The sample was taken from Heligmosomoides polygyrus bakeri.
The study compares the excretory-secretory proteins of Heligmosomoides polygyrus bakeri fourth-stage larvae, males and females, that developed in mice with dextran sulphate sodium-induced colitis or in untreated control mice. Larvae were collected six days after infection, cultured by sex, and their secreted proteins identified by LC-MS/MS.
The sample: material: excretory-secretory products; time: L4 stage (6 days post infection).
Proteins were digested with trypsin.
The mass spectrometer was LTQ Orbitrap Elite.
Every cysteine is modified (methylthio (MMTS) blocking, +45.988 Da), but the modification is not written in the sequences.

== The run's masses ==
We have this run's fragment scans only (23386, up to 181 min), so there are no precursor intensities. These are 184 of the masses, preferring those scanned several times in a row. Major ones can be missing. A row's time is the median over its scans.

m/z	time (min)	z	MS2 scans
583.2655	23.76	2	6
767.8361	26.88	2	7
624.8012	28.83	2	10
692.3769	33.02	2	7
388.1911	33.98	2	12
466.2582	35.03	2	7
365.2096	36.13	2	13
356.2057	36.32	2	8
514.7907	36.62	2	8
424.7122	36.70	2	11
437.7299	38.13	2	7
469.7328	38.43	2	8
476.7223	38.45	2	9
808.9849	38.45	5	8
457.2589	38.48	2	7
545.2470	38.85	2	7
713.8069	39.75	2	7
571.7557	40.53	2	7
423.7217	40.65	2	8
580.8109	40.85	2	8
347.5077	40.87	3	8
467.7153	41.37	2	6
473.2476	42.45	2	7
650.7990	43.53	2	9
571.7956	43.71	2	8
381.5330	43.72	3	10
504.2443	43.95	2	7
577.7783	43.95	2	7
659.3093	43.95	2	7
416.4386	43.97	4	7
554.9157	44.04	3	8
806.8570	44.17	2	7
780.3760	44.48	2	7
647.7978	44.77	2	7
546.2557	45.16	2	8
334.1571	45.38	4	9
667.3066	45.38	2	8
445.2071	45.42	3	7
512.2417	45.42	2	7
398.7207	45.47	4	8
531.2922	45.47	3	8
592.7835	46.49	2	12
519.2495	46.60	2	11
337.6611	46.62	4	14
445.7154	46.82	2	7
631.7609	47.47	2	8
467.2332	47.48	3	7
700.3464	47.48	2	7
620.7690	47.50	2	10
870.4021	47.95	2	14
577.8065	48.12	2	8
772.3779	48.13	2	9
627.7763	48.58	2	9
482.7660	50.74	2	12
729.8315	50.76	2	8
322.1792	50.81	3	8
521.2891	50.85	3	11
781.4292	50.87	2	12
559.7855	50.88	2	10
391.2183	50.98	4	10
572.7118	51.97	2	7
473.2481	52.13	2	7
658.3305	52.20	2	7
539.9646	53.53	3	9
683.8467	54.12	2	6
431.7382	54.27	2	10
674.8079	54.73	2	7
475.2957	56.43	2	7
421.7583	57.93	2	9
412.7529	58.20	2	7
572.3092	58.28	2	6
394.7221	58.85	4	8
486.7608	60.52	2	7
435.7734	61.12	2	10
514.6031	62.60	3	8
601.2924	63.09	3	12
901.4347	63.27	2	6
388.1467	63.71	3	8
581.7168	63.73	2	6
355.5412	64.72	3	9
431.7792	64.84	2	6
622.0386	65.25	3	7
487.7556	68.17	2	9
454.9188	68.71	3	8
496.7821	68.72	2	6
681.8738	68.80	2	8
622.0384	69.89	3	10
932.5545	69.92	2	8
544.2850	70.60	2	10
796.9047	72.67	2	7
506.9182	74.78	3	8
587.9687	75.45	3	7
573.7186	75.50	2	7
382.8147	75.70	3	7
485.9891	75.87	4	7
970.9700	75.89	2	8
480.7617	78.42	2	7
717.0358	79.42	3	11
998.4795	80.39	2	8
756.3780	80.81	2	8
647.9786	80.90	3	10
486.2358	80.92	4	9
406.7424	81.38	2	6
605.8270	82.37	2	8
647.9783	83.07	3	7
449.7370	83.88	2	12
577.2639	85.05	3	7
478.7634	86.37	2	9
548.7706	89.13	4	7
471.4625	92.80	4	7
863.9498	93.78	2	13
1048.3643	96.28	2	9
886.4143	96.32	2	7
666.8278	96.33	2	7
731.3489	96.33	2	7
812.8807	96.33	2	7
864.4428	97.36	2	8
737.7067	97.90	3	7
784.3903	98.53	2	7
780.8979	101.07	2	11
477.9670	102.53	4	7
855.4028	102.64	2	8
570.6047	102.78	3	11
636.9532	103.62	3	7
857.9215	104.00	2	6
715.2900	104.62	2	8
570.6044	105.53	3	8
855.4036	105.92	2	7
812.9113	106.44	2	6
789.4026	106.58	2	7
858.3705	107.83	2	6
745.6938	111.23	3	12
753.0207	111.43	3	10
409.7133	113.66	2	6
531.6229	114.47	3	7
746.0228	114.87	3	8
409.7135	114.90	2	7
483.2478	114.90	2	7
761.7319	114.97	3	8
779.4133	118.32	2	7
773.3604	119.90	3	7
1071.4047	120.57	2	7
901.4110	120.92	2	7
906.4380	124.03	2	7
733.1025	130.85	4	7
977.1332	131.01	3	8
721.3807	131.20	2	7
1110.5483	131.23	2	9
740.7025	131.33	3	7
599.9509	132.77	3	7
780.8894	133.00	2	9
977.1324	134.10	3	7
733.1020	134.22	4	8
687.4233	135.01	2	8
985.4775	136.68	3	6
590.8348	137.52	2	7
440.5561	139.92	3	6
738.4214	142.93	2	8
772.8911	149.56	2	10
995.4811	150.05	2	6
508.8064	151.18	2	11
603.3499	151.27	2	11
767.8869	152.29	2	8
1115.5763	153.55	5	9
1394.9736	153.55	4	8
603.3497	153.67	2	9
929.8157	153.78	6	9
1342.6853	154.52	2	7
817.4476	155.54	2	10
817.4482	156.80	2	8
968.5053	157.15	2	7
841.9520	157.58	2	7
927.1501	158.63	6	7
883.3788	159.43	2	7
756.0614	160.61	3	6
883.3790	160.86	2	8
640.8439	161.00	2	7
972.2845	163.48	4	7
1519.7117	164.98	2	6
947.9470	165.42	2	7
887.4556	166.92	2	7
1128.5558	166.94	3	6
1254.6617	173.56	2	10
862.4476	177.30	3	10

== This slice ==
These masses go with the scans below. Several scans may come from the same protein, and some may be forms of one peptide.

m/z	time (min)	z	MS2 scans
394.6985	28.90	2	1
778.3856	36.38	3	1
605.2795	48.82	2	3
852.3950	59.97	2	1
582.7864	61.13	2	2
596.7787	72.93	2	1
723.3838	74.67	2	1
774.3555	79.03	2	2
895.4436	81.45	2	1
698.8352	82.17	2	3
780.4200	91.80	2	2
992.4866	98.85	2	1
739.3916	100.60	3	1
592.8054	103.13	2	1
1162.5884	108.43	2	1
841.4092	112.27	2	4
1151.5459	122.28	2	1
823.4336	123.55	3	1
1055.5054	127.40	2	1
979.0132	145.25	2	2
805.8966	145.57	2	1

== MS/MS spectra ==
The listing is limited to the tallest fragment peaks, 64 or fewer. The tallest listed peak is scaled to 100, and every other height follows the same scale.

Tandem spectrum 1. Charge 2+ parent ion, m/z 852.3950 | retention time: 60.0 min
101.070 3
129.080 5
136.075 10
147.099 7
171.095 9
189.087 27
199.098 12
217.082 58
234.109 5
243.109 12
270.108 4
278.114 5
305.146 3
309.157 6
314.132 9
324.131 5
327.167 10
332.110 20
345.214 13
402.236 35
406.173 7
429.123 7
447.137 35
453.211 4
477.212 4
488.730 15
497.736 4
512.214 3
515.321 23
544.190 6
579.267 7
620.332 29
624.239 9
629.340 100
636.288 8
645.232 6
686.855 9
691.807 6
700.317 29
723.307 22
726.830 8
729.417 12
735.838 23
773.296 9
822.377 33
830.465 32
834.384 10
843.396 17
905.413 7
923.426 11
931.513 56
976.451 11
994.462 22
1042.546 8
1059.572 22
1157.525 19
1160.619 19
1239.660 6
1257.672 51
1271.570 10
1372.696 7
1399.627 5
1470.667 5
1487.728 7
Interpreted peaks:
  345.214 y3
  402.236 y4
  515.321 y5
  729.417 y7
  830.465 y8
  931.513 y9
  1059.572 y10
  1160.619 y11
  1257.672 y12
  629.340 y12^2+
  1372.696 y13
  686.855 y13^2+
  1487.728 y14
  217.082 b2
  332.110 b3
  447.137 b4
  544.190 b5
  645.232 b6
  773.296 b7
  1042.546 y10-17
  1239.660 y12-18
  620.332 y12-18^2+
  429.123 b4-18
  189.087 a2
  843.396 precursor-18^2+
  309.157 int. PTQ-18
  327.167 int. PTQ
  101.070 imm. Q
Proposed peptide: SEDDPTQTTVDLGPTK (high)
Source protein: MARVEL domain-containing protein (HPBE_LOCUS15435, A0A183G2C8)

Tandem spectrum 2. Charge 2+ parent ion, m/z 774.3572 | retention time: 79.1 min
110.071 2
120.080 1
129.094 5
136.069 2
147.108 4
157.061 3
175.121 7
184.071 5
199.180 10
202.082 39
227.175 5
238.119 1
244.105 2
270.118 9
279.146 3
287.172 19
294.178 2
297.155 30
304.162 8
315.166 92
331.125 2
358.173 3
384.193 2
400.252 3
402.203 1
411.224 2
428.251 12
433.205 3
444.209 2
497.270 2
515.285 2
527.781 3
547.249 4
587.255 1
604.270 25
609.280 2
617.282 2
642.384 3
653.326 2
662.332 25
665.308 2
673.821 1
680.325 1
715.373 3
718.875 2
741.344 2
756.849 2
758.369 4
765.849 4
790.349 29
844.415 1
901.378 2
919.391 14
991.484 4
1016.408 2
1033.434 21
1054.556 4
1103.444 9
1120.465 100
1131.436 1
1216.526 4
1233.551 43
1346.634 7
Interpreted peaks:
  175.121 y1
  304.162 y2
  433.205 y3
  547.249 y4
  604.270 y5
  790.349 y6
  919.391 y7
  1033.434 y8
  1120.465 y9
  1233.551 y10
  617.282 y10^2+
  1346.634 y11
  673.821 y11^2+
  202.082 b2
  315.166 b3
  428.251 b4
  515.285 b5
  758.369 b7
  901.378 y7-18
  1016.408 y8-17
  1103.444 y9-17
  1216.526 y10-17
  665.308 y11-17^2+
  184.071 b2-18
  297.155 b3-18
  411.224 b4-17
  497.270 b5-18
  741.344 b7-17
  287.172 a3
  765.849 precursor-17^2+
  199.180 int. LI-28
  227.175 int. LI
  331.125 int. SNE
  444.209 int. ISNE
Proposed peptide: NSLISNEWGNEER (very high)
Source protein: Galectin (HPBE_LOCUS13205, A0A3P8DGW1)

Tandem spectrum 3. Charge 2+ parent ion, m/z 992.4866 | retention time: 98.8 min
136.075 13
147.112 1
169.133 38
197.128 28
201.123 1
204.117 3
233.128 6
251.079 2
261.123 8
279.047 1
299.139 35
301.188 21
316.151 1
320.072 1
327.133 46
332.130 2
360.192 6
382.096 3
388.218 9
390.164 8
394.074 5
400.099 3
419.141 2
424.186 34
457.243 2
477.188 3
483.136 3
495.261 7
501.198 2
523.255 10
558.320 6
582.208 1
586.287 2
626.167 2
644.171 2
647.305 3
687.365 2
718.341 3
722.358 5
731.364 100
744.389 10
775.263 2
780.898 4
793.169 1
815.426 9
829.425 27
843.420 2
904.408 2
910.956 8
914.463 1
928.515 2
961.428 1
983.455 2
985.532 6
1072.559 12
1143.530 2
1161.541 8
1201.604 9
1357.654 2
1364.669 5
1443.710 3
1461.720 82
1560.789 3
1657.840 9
Interpreted peaks:
  147.112 y1
  301.188 y3
  388.218 y4
  558.320 y6
  687.365 y7
  744.389 y8
  815.426 y9
  928.515 y10
  985.532 y11
  1072.559 y12
  1201.604 y13
  1364.669 y14
  1461.720 y15
  731.364 y15^2+
  1560.789 y16
  780.898 y16^2+
  1657.840 y17
  829.425 y17^2+
  910.956 y18^2+
  327.133 b2
  424.186 b3
  523.255 b4
  1443.710 y15-18
  722.358 y15-18^2+
  299.139 a2
  495.261 a4
  169.133 int. PV-28
  197.128 int. PV
  201.123 int. LS
  233.128 int. YP-28
  261.123 int. YP
  360.192 int. YPV
  390.164 int. PYE
  457.243 int. YPVP
  586.287 int. PVPYE
  647.305 int. PYESGL
  136.075 imm. Y
Proposed peptide: YYPVPYESGLAGEGLSPGK (very high)
Source protein: Galectin (HPBE_LOCUS13205, A0A3P8DGW1)

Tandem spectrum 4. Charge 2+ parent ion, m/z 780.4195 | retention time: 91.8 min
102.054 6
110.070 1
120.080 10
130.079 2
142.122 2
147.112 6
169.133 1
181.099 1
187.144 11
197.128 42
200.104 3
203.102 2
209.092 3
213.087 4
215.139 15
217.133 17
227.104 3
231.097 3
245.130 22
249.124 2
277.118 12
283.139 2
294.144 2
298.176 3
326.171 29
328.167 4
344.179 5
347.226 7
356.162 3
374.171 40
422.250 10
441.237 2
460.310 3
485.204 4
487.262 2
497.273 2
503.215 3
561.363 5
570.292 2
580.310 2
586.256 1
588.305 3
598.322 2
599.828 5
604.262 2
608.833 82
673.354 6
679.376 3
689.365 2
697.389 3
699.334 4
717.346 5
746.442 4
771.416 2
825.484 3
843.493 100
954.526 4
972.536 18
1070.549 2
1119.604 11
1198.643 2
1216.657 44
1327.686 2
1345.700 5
Interpreted peaks:
  147.112 y1
  347.226 y3
  460.310 y4
  561.363 y5
  746.442 y7
  843.493 y8
  422.250 y8^2+
  972.536 y9
  1119.604 y10
  1216.657 y11
  608.833 y11^2+
  1345.700 y12
  673.354 y12^2+
  215.139 b2
  344.179 b3
  441.237 b4
  588.305 b5
  717.346 b6
  825.484 y8-18
  954.526 y9-18
  1198.643 y11-18
  599.828 y11-18^2+
  1327.686 y12-18
  197.128 b2-18
  326.171 b3-18
  570.292 b5-18
  699.334 b6-18
  187.144 a2
  771.416 precursor-18^2+
  203.102 int. TE-28
  209.092 int. EP-18
  213.087 int. TE-18
  217.133 int. PF-28
  227.104 int. EP
  231.097 int. TE
  245.130 int. PF
  249.124 int. FE-28
  277.118 int. FE
  283.139 int. PGQ
  356.162 int. EPF-18
  374.171 int. EPF
  497.273 int. PGQTL
  503.215 int. EPFE
  598.322 int. PGQTLT
  102.054 imm. E
  120.080 imm. F
Proposed peptide: LTEPFEPGQTLTVK (very high)
Source protein: Galectin (HPBE_LOCUS13205, A0A3P8DGW1)

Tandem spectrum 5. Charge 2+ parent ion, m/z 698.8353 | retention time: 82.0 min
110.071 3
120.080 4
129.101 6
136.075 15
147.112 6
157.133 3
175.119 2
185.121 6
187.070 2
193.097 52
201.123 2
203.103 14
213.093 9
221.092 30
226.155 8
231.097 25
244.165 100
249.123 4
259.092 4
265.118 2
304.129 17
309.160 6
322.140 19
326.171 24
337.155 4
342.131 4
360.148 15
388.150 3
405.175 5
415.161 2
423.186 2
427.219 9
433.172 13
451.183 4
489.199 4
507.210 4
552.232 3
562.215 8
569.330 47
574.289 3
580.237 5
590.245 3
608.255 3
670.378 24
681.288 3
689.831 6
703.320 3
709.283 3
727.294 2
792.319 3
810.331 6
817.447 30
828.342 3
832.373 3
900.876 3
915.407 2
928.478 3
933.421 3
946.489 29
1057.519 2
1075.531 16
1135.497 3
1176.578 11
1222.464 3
Interpreted peaks:
  147.112 y1
  244.165 y2
  569.330 y5
  670.378 y6
  817.447 y7
  946.489 y8
  1075.531 y9
  1176.578 y10
  221.092 b2
  322.140 b3
  451.183 b4
  727.294 b6
  828.342 b7
  129.101 y1-18
  226.155 y2-18
  928.478 y8-18
  1057.519 y9-18
  304.129 b3-18
  433.172 b4-18
  562.215 b5-18
  709.283 b6-18
  810.331 b7-18
  1135.497 b10-18
  193.097 a2
  423.186 a4
  689.831 precursor-18^2+
  203.103 int. TE-28
  231.097 int. TE
  249.123 int. FT
  259.092 int. EE
  265.118 int. YT
  326.171 int. PID
  427.219 int. TPID
  507.210 int. TEEF
  120.080 imm. F
  136.075 imm. Y
Proposed peptide: GYTEEFTPIDPK (very high)
Source protein: Transthyretin-like family protein (HPBE_LOCUS4367, A0A183FDM9)

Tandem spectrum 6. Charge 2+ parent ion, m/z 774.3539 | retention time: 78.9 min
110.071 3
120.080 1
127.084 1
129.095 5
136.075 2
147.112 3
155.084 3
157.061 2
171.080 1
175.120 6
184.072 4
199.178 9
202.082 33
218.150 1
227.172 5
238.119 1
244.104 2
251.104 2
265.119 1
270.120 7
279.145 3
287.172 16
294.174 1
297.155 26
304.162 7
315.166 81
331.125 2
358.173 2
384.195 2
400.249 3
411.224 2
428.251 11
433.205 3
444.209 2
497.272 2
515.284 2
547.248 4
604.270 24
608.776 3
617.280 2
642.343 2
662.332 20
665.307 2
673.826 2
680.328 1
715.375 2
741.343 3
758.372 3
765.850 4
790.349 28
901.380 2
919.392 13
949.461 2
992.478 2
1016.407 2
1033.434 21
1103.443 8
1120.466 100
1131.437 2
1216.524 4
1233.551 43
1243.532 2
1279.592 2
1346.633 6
The same precursor as scan 2 and at about the same time. Shared peaks include that scan's y6, y7, y8, y9, y10, y10^2+, y11 and y11^2+.
Interpreted peaks:
  175.120 y1
  304.162 y2
  433.205 y3
  547.248 y4
  604.270 y5
  790.349 y6
  919.392 y7
  1033.434 y8
  1120.466 y9
  1233.551 y10
  617.280 y10^2+
  1346.633 y11
  673.826 y11^2+
  202.082 b2
  315.166 b3
  428.251 b4
  515.284 b5
  758.372 b7
  901.380 y7-18
  1016.407 y8-17
  1103.443 y9-17
  1216.524 y10-17
  665.307 y11-17^2+
  184.072 b2-18
  297.155 b3-18
  411.224 b4-17
  497.272 b5-18
  741.343 b7-17
  287.172 a3
  765.850 precursor-17^2+
  331.125 int. SNE
  444.209 int. ISNE
Proposed peptide: NSLISNEWGNEER (high)
Source protein: Galectin (HPBE_LOCUS13205, A0A3P8DGW1)

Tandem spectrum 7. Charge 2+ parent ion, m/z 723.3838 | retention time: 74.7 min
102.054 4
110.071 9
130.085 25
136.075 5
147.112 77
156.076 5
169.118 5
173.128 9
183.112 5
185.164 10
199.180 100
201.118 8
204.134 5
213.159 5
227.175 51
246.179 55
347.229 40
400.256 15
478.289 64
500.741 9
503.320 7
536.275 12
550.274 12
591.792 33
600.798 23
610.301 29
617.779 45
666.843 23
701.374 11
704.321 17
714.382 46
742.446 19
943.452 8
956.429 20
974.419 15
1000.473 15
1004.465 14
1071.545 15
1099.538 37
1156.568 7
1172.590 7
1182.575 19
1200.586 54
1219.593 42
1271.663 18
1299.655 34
Interpreted peaks:
  147.112 y1
  246.179 y2
  347.229 y3
  503.320 y5
  742.446 y8
  478.289 y10^2+
  1219.593 y12
  610.301 y12^2+
  666.843 y13^2+
  227.175 b2
  704.321 b6
  943.452 b9
  1000.473 b10
  500.741 b10^2+
  1099.538 b11
  550.274 b11^2+
  1200.586 b12
  600.798 b12^2+
  1299.655 b13
  130.085 y1-17
  1182.575 b12-18
  591.792 b12-18^2+
  199.180 a2
  1071.545 a11
  1172.590 a12
  1271.663 a13
  714.382 precursor-18^2+
Proposed peptide: LICDGRPAAGVTVK (very high)
Source protein: Transthyretin-like family protein (HPBE_LOCUS4367, A0A183FDM9)

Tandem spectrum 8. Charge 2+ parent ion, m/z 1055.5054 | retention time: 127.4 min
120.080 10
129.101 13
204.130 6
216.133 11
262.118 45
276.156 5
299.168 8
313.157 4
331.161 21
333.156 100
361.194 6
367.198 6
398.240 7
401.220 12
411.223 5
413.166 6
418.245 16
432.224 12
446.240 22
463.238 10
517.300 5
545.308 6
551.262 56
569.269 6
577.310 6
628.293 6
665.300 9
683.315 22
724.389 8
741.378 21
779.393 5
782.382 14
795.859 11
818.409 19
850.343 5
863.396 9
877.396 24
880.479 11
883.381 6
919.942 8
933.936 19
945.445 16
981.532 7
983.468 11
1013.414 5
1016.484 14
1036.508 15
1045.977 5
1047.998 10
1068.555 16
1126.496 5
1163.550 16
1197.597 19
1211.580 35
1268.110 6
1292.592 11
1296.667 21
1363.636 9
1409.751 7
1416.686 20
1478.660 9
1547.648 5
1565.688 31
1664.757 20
Interpreted peaks:
  367.198 y3
  569.269 y4
  683.315 y5
  782.382 y6
  945.445 y7
  1016.484 y8
  1163.550 y9
  1292.592 y10
  1363.636 y11
  1478.660 y12
  1565.688 y13
  1664.757 y14
  262.118 b2
  333.156 b3
  446.240 b4
  545.308 b5
  818.409 b8
  129.101 y1-18
  551.262 y4-18
  418.245 a4
  398.240 int. NAIV
  120.080 imm. F
Proposed peptide: FNAIVSDAEFAYVNW[Oxidation]YGK (high)
Source protein: Ground-like domain-containing protein (HPBE_LOCUS13267, A0A183FXI5)

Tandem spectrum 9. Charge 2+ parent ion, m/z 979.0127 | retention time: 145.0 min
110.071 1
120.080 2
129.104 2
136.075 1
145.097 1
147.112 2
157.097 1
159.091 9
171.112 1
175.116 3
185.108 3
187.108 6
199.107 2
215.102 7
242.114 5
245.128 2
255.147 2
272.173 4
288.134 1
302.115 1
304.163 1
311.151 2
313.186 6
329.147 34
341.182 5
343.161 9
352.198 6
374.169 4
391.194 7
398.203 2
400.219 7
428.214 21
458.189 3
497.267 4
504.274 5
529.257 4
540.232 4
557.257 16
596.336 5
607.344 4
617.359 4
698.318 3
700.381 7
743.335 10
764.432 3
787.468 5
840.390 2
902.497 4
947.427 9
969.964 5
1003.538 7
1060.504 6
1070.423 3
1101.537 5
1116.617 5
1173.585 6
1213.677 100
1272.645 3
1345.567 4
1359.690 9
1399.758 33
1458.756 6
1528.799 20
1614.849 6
Interpreted peaks:
  175.116 y1
  304.163 y2
  391.194 y3
  504.274 y4
  617.359 y5
  787.468 y7
  902.497 y8
  1003.538 y9
  1116.617 y10
  1213.677 y11
  607.344 y11^2+
  1399.758 y12
  700.381 y12^2+
  1528.799 y13
  215.102 b2
  329.147 b3
  428.214 b4
  557.257 b5
  743.335 b6
  840.390 b7
  374.169 y3-17
  540.232 b5-17
  187.108 a2
  400.219 a4
  171.112 int. AV
  313.186 int. VNV
  343.161 int. NVE
  159.091 imm. W
Proposed peptide: DVNVEWPLTDAVIISER picked at isotope +1 (very high)
Source protein: Thymidine diphospho-4-keto-rhamnose 3,5-epimerase (HPBE_LOCUS13355, A0A3P8AJ48)

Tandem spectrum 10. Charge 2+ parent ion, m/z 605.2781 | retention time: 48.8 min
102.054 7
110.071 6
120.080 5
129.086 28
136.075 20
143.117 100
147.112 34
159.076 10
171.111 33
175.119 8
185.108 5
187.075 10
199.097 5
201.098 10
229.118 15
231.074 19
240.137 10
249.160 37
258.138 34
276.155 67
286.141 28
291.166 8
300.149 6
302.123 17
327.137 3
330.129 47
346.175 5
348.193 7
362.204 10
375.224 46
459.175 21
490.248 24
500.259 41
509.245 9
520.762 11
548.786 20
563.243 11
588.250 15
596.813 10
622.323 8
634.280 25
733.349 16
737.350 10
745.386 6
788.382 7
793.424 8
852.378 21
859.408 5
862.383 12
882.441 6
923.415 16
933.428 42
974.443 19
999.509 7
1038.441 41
Interpreted peaks:
  147.112 y1
  291.166 y3
  362.204 y4
  509.245 y5
  622.323 y6
  737.350 y7
  852.378 y8
  923.415 y9
  1038.441 y10
  171.111 b2
  286.141 b3
  788.382 y8-64
  974.443 y10-64
  143.117 a2
Proposed peptide: GIDADDLM[Oxidation]ASGK picked at isotope +1 (very high)
Source protein: Transthyretin-like family protein (HPBE_LOCUS4367, A0A183FDM9)

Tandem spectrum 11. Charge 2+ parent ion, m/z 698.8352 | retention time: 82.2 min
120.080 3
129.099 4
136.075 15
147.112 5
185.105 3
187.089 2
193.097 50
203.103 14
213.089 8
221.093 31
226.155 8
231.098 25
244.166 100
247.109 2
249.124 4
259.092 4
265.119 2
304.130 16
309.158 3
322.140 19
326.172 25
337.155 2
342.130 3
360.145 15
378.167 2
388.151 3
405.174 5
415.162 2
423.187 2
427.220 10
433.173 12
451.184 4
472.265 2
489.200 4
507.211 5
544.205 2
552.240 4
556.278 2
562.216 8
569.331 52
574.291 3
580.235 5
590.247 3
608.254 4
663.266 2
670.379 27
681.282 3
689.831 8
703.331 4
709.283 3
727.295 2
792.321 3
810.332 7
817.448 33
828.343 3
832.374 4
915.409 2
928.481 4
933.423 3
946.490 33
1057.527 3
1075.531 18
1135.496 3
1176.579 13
The same precursor as scan 5 and at about the same time. The peaks in common include that scan's y1, y2, y5, y6, y7, y8, y9 and y10.
Interpreted peaks:
  147.112 y1
  244.166 y2
  569.331 y5
  670.379 y6
  817.448 y7
  946.490 y8
  1075.531 y9
  1176.579 y10
  221.093 b2
  322.140 b3
  451.184 b4
  727.295 b6
  828.343 b7
  226.155 y2-18
  928.481 y8-18
  1057.527 y9-18
  304.130 b3-18
  433.173 b4-18
  562.216 b5-18
  709.283 b6-18
  810.332 b7-18
  1135.496 b10-18
  193.097 a2
  423.187 a4
  689.831 precursor-18^2+
  203.103 int. TE-28
  213.089 int. DP
  231.098 int. TE
  247.109 int. YT-18
  249.124 int. FT
  259.092 int. EE
  265.119 int. YT
  326.172 int. PID
  378.167 int. EFT
  427.220 int. TPID
  507.211 int. TEEF
  120.080 imm. F
  136.075 imm. Y
Proposed peptide: GYTEEFTPIDPK (very high)
Source protein: Transthyretin-like family protein (HPBE_LOCUS4367, A0A183FDM9)

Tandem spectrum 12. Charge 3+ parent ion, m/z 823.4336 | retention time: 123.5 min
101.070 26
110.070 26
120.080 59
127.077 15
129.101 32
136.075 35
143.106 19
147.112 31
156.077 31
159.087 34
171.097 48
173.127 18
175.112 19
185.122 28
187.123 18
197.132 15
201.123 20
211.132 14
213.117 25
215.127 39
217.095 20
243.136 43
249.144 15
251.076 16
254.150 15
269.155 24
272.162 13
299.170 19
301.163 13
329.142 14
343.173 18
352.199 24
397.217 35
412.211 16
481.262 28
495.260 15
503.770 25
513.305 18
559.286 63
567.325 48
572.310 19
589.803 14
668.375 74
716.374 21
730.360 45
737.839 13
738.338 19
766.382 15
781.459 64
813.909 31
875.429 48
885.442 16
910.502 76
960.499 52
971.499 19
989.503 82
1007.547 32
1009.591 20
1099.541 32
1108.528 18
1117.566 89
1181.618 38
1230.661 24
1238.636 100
Interpreted peaks:
  156.077 y1
  397.217 y3
  567.325 y5
  668.375 y6
  781.459 y7
  910.502 y8
  1181.618 y11
  1238.636 y12
  243.136 b2
  989.503 b9
  495.260 b9^2+
  1117.566 b10
  559.286 b10^2+
  1230.661 b11
  730.360 b14^2+
  971.499 b9-18
  1099.541 b10-18
  254.150 int. ITG-18
  272.162 int. ITG
  299.170 int. GLQ
  101.070 imm. Q
  110.070 imm. H
Proposed peptide: LEPHDLNGLQIGGDVEITGIQIH (very high)
Source protein: Galectin (HPBE_LOCUS13205, A0A3P8DGW1)

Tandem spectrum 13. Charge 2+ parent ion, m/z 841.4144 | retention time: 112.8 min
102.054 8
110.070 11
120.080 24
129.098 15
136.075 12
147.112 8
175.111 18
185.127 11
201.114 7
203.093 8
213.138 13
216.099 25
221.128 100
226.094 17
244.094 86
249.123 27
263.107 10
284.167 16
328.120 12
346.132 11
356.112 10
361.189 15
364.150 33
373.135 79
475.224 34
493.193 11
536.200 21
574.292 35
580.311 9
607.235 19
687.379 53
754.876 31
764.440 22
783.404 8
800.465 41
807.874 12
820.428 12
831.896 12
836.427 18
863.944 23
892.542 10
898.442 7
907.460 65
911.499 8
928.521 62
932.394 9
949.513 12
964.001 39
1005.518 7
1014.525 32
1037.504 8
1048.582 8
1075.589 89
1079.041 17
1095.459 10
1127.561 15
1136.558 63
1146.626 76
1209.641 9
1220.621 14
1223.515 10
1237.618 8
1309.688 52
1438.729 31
Interpreted peaks:
  475.224 y4
  574.292 y5
  687.379 y6
  800.465 y7
  928.521 y8
  1075.589 y9
  1146.626 y10
  1309.688 y11
  1438.729 y12
  244.094 b2
  373.135 b3
  536.200 b4
  607.235 b5
  911.499 y8-17
  356.112 b3-17
  216.099 a2
  364.150 int. EYA
  493.193 int. EEYA
  102.054 imm. E
  120.080 imm. F
  136.075 imm. Y
Proposed peptide: NEEYAFQILVNGER (very high)
Source protein: Galectin (HPBE_LOCUS13205, A0A3P8DGW1)
Looks chimeric with: VIFVQYCPDEAPVR (2+, m/z 841.41): y7 783.404, y8 932.394, y9 1095.459, y10 1223.515

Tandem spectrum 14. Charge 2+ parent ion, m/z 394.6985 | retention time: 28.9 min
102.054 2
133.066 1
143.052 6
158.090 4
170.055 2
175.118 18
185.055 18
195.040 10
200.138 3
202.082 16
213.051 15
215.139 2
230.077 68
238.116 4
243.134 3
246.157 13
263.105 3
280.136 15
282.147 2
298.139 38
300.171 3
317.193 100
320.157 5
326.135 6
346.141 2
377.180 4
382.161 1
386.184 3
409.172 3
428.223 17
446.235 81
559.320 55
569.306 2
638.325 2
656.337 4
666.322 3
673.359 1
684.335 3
Interpreted peaks:
  175.118 y1
  246.157 y2
  317.193 y3
  446.235 y4
  559.320 y5
  673.359 y6
  230.077 b2
  158.090 y1-17
  428.223 y4-18
  656.337 y6-17
  213.051 b2-17
  326.135 b3-17
  202.082 a2
  386.184 precursor-17^2+
  215.139 int. LE-28
  243.134 int. LE
  102.054 imm. E
Proposed peptide: DNLEAAR (very high)
Source protein: Ground-like domain-containing protein (HPBE_LOCUS13267, A0A183FXI5)

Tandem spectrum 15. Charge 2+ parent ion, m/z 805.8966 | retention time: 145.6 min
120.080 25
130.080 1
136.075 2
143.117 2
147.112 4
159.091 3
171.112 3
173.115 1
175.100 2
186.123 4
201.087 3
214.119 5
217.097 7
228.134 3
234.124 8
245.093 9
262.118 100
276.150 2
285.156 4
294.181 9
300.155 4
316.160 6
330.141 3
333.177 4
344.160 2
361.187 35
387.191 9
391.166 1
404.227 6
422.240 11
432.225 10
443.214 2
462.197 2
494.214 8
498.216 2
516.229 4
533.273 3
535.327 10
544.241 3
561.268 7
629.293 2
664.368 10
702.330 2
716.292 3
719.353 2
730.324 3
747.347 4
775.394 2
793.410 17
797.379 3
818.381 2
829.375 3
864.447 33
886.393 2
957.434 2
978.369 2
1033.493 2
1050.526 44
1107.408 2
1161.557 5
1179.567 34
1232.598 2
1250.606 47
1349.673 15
Interpreted peaks:
  147.112 y1
  294.181 y2
  422.240 y3
  535.327 y4
  664.368 y5
  793.410 y6
  864.447 y7
  1050.526 y8
  1179.567 y9
  1250.606 y10
  1349.673 y11
  262.118 b2
  361.187 b3
  432.225 b4
  561.268 b5
  747.347 b6
  818.381 b7
  404.227 y3-18
  775.394 y6-18
  1033.493 y8-17
  1161.557 y9-18
  1232.598 y10-18
  245.093 b2-17
  344.160 b3-17
  544.241 b5-17
  730.324 b6-17
  234.124 a2
  533.273 a5
  719.353 a6
  797.379 precursor-17^2+
  143.117 int. VA-28
  171.112 int. VA
  186.123 int. NV-28
  201.087 int. AE
  214.119 int. NV
  285.156 int. NVA
  300.155 int. VAE
  443.214 int. AEEL
  120.080 imm. F
  159.091 imm. W
Proposed peptide: FNVAEWAEELQFK (very high)
Source protein: Thymidine diphospho-4-keto-rhamnose 3,5-epimerase (HPBE_LOCUS13355, A0A3P8AJ48)

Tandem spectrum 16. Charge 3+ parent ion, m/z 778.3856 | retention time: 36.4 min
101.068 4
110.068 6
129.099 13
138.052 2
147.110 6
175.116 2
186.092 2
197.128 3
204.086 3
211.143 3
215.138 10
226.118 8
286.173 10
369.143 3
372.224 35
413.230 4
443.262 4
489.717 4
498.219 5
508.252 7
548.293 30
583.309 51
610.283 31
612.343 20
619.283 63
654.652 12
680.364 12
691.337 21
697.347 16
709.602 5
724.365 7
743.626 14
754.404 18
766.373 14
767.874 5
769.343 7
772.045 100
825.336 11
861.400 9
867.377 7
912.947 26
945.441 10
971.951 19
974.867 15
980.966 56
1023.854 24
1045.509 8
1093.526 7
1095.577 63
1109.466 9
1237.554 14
Interpreted peaks:
  372.224 y3
  443.262 y4
  1095.577 y11
  548.293 y11^2+
  612.343 y12^2+
  754.404 y14^2+
  912.947 y17^2+
  654.652 y18^3+
  1045.509 y19^2+
  508.252 b4
  825.336 b7
  1109.466 b9
  1237.554 b10
  619.283 b10^2+
  861.400 b15^2+
  945.441 b17^2+
  980.966 b18^2+
  1093.526 b20^2+
  610.283 b10-18^2+
  971.951 b18-18^2+
  215.138 a2
  772.045 precursor-18^3+
  226.118 int. PQ
  413.230 int. FHK
Proposed peptide: EIQHSDDFHKPAQTSPAAPQK picked at isotope +1 (high)
Source protein: MARVEL domain-containing protein (HPBE_LOCUS15435, A0A183G2C8)

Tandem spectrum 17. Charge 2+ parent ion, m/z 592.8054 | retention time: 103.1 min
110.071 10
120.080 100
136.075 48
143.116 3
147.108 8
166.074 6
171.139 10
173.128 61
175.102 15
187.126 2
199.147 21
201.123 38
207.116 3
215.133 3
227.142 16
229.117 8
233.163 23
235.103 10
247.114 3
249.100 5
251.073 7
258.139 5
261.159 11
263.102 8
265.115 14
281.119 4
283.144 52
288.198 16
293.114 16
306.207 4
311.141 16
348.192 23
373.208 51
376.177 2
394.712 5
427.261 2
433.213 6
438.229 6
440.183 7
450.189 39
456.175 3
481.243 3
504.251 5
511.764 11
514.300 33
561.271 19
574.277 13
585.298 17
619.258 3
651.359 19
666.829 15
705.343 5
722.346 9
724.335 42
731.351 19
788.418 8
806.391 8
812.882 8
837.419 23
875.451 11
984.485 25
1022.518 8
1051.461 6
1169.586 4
Interpreted peaks:
  373.208 y3
  504.251 y4
  561.271 y5
  724.335 y6
  837.419 y7
  984.485 y8
  201.123 b2
  348.192 b3
  173.128 a2
  233.163 int. LF-28
  261.159 int. LF
  481.243 int. FLYG
  120.080 imm. F
  136.075 imm. Y
Proposed peptide: SLFLYGMPEK (high)
Source protein: Galectin (HPBE_LOCUS13205, A0A3P8DGW1)
Looks chimeric with: FYEYFFSHHPELR (3+, m/z 591.28): b2 311.141, b3 440.183, y4 514.300, y5 651.359, y6 788.418, y7 875.451, y8 1022.518, y9 1169.586

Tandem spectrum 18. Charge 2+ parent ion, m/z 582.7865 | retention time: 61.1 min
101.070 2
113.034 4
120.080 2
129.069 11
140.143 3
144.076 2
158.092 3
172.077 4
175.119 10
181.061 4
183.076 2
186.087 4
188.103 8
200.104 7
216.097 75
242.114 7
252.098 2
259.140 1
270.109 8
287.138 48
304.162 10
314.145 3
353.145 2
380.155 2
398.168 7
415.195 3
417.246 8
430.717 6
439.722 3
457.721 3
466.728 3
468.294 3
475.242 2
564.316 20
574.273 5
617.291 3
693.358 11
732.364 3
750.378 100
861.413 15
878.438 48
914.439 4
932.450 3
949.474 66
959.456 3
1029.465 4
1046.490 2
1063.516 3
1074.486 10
Interpreted peaks:
  175.119 y1
  417.246 y3
  564.316 y4
  693.358 y5
  750.378 y6
  878.438 y7
  439.722 y7^2+
  949.474 y8
  475.242 y8^2+
  1063.516 y9
  216.097 b2
  287.138 b3
  415.195 b4
  158.092 y1-17
  732.364 y6-18
  861.413 y7-17
  430.717 y7-18^2+
  932.450 y8-17
  466.728 y8-17^2+
  1046.490 y9-17
  270.109 b3-17
  398.168 b4-17
  188.103 a2
  259.140 a3
  574.273 precursor-17^2+
  186.087 int. NA
  200.104 int. AQ
  314.145 int. NAQ
  101.070 imm. Q
  120.080 imm. F
Proposed peptide: TNAQGEFELR (very high)
Source protein: Transthyretin-like family protein (HPBE_LOCUS4367, A0A183FDM9)

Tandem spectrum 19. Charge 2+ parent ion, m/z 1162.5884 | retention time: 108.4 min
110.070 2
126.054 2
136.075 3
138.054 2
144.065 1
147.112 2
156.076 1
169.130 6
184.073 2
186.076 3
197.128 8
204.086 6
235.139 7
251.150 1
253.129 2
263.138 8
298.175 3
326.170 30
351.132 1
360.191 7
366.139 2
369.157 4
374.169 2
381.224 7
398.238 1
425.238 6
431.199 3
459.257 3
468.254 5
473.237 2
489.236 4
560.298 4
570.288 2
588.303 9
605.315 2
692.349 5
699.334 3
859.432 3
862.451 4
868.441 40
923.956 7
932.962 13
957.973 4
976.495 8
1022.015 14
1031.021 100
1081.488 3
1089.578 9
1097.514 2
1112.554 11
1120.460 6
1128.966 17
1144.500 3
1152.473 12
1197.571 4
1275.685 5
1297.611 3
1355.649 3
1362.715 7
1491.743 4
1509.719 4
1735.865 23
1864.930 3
Interpreted peaks:
  147.112 y1
  381.224 y3
  468.254 y4
  605.315 y5
  692.349 y6
  862.451 y8
  976.495 y9
  1089.578 y10
  1275.685 y12
  1362.715 y13
  1491.743 y14
  1735.865 y16
  868.441 y16^2+
  1864.930 y17
  932.962 y17^2+
  1031.021 y19^2+
  1112.554 y20^2+
  263.138 b2
  360.191 b3
  459.257 b4
  588.303 b5
  859.432 y16-18^2+
  923.956 y17-18^2+
  1022.015 y19-18^2+
  570.288 b5-18
  197.128 int. PV
  326.170 int. PVE
  374.169 int. EPF
  398.238 int. INGL
  473.237 int. VEPF
  489.236 int. YPVE
  699.334 int. PVEPFE
  110.070 imm. H
  136.075 imm. Y
Proposed peptide: VYPVEPFESSVINGLSHSPHK picked at isotope +1 (very high)
Source protein: PALP domain-containing protein (A0A8L8KAF1)

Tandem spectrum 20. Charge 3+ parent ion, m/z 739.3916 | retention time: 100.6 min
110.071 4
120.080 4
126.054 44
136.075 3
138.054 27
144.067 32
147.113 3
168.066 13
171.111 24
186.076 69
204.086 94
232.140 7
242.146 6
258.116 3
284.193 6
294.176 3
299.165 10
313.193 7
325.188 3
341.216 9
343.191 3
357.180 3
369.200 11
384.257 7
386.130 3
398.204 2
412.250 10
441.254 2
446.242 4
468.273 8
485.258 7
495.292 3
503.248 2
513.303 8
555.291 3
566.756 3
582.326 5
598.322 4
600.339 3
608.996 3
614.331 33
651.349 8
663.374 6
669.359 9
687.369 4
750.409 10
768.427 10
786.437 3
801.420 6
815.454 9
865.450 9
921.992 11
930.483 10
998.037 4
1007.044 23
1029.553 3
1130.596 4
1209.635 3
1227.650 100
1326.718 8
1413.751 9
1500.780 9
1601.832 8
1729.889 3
Interpreted peaks:
  232.140 y2
  369.200 y3
  468.273 y4
  815.454 y7
  930.483 y8
  1029.553 y9
  1130.596 y10
  1227.650 y11
  614.331 y11^2+
  1326.718 y12
  1413.751 y13
  1500.780 y14
  1601.832 y15
  801.420 y15^2+
  1729.889 y17
  865.450 y17^2+
  921.992 y18^2+
  171.111 b2
  284.193 b3
  341.216 b4
  412.250 b5
  513.303 b6
  600.339 b7
  687.369 b8
  786.437 b9
  1209.635 y11-18
  495.292 b6-18
  582.326 b7-18
  669.359 b8-18
  768.427 b9-18
  138.054 HexNAc fragment
  144.067 HexNAc fragment
  168.066 HexNAc-2H2O
  186.076 HexNAc-H2O
  204.086 HexNAc
  1007.044 Y0^2+
  110.071 imm. H
  120.080 imm. F
Proposed peptide: AVLGATSSVPTVDFSIVHGR + O-linked sugar of composition HexNAc1 (+203.079 Da) (site open) (high)
Source protein: ZP domain-containing protein (A0A8L8K972)

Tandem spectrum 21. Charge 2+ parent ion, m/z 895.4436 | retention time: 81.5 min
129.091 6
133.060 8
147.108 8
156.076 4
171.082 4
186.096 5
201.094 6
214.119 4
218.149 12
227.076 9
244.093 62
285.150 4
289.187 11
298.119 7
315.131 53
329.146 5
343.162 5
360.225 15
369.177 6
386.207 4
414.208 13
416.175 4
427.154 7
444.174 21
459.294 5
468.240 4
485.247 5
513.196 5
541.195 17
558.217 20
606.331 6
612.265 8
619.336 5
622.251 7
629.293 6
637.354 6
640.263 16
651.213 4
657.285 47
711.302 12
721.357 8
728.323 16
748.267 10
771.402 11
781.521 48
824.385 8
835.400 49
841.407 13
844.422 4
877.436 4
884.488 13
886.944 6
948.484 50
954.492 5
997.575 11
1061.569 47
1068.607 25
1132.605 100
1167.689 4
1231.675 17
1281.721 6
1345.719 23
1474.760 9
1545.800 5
Interpreted peaks: no assignments
Proposed peptide: none found

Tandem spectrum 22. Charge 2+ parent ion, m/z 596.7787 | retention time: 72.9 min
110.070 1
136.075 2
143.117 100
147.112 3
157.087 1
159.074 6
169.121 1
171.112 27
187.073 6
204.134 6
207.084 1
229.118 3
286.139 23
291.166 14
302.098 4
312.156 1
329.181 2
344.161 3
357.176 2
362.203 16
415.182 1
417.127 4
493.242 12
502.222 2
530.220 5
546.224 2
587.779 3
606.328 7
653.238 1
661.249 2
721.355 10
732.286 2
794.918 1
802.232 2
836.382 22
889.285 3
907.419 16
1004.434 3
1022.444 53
Interpreted peaks:
  147.112 y1
  204.134 y2
  291.166 y3
  362.203 y4
  493.242 y5
  606.328 y6
  721.355 y7
  836.382 y8
  907.419 y9
  1022.444 y10
  171.112 b2
  286.139 b3
  357.176 b4
  1004.434 y10-18
  143.117 a2
  329.181 a4
  587.779 precursor-18^2+
  229.118 int. ID
  302.098 int. DAD
  415.182 int. IDAD
  417.127 int. DADD
Proposed peptide: GIDADDLMASGK (very high)
Source protein: Transthyretin-like family protein (HPBE_LOCUS4367, A0A183FDM9)

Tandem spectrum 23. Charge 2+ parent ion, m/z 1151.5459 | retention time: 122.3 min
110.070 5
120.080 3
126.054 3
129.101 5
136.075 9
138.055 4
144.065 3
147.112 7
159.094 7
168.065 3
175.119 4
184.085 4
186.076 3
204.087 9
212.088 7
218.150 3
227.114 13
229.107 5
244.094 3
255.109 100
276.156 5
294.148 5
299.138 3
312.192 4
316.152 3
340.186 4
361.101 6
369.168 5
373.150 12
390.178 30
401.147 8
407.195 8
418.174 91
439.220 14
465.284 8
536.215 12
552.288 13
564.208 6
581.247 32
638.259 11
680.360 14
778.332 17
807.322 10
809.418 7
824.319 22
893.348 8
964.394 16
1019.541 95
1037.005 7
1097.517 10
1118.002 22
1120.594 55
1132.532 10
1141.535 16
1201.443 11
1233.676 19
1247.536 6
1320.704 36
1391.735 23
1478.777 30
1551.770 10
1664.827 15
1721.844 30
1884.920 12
Interpreted peaks: no assignments
Proposed peptide: unidentified

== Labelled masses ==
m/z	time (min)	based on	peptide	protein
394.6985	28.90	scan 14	DNLEAAR	Ground-like domain-containing protein (A0A183FXI5)
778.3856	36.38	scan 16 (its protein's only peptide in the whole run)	EIQHSDDFHKPAQTSPAAPQK picked at isotope +1	MARVEL domain-containing protein (A0A183G2C8) (rests on one peptide)
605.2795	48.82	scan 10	GIDADDLM[Oxidation]ASGK picked at isotope +1	Transthyretin-like family protein (A0A183FDM9)
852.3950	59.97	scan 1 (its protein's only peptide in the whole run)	SEDDPTQTTVDLGPTK	MARVEL domain-containing protein (A0A183G2C8) (rests on one peptide)
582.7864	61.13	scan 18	TNAQGEFELR	Transthyretin-like family protein (A0A183FDM9)
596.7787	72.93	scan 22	GIDADDLMASGK	Transthyretin-like family protein (A0A183FDM9)
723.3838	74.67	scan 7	LICDGRPAAGVTVK	Transthyretin-like family protein (A0A183FDM9)
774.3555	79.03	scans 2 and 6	NSLISNEWGNEER	Galectin (A0A3P8DGW1)
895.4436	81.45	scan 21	unlabelled	-
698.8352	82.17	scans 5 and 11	GYTEEFTPIDPK	Transthyretin-like family protein (A0A183FDM9)
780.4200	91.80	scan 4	LTEPFEPGQTLTVK	Galectin (A0A3P8DGW1)
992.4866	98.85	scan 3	YYPVPYESGLAGEGLSPGK	Galectin (A0A3P8DGW1)
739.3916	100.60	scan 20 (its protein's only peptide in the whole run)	AVLGATSSVPTVDFSIVHGR plus O-linked sugar of composition HexNAc1 (+203.079 Da), site not determined	ZP domain-containing protein (A0A8L8K972) (rests on one peptide)
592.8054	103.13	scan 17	SLFLYGMPEK	Galectin (A0A3P8DGW1)
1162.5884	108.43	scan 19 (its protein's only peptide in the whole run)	VYPVEPFESSVINGLSHSPHK picked at isotope +1	PALP domain-containing protein (A0A8L8KAF1) (rests on one peptide)
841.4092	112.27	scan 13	NEEYAFQILVNGER	Galectin (A0A3P8DGW1)
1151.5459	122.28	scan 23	unlabelled	-
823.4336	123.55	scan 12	LEPHDLNGLQIGGDVEITGIQIH	Galectin (A0A3P8DGW1)
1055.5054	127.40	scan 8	FNAIVSDAEFAYVNW[Oxidation]YGK	Ground-like domain-containing protein (A0A183FXI5)
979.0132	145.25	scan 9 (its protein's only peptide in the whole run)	DVNVEWPLTDAVIISER picked at isotope +1	Thymidine diphospho-4-keto-rhamnose 3,5-epimerase (A0A3P8AJ48) (rests on one peptide)
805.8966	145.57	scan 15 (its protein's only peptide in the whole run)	FNVAEWAEELQFK	Thymidine diphospho-4-keto-rhamnose 3,5-epimerase (A0A3P8AJ48) (rests on one peptide)

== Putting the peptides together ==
- Scans 1 and 16: 2 peptides of MARVEL domain-containing protein (HPBE_LOCUS15435, A0A183G2C8). These scans cover residues 4-40 of its 222 residues.
- Scans 2, 3, 4, 6, 12, 13 and 17: 6 peptides of Galectin (HPBE_LOCUS13205, A0A3P8DGW1). These scans cover residues 15-28, 145-173, 205-217, 235-248 and 256-278 of its 278 residues.
- Scans 5, 7, 10, 11, 18 and 22: 4 peptides of Transthyretin-like family protein (HPBE_LOCUS4367, A0A183FDM9). These scans cover residues 32-45 and 52-85 of its 98 residues.
- Scans 8 and 14: 2 peptides of Ground-like domain-containing protein (HPBE_LOCUS13267, A0A183FXI5). These scans cover residues 405-411 and 425-442 of its 459 residues.
- Scans 9 and 15: 2 peptides of Thymidine diphospho-4-keto-rhamnose 3,5-epimerase (HPBE_LOCUS13355, A0A3P8AJ48). These scans cover residues 42-54 and 162-178 of its 192 residues.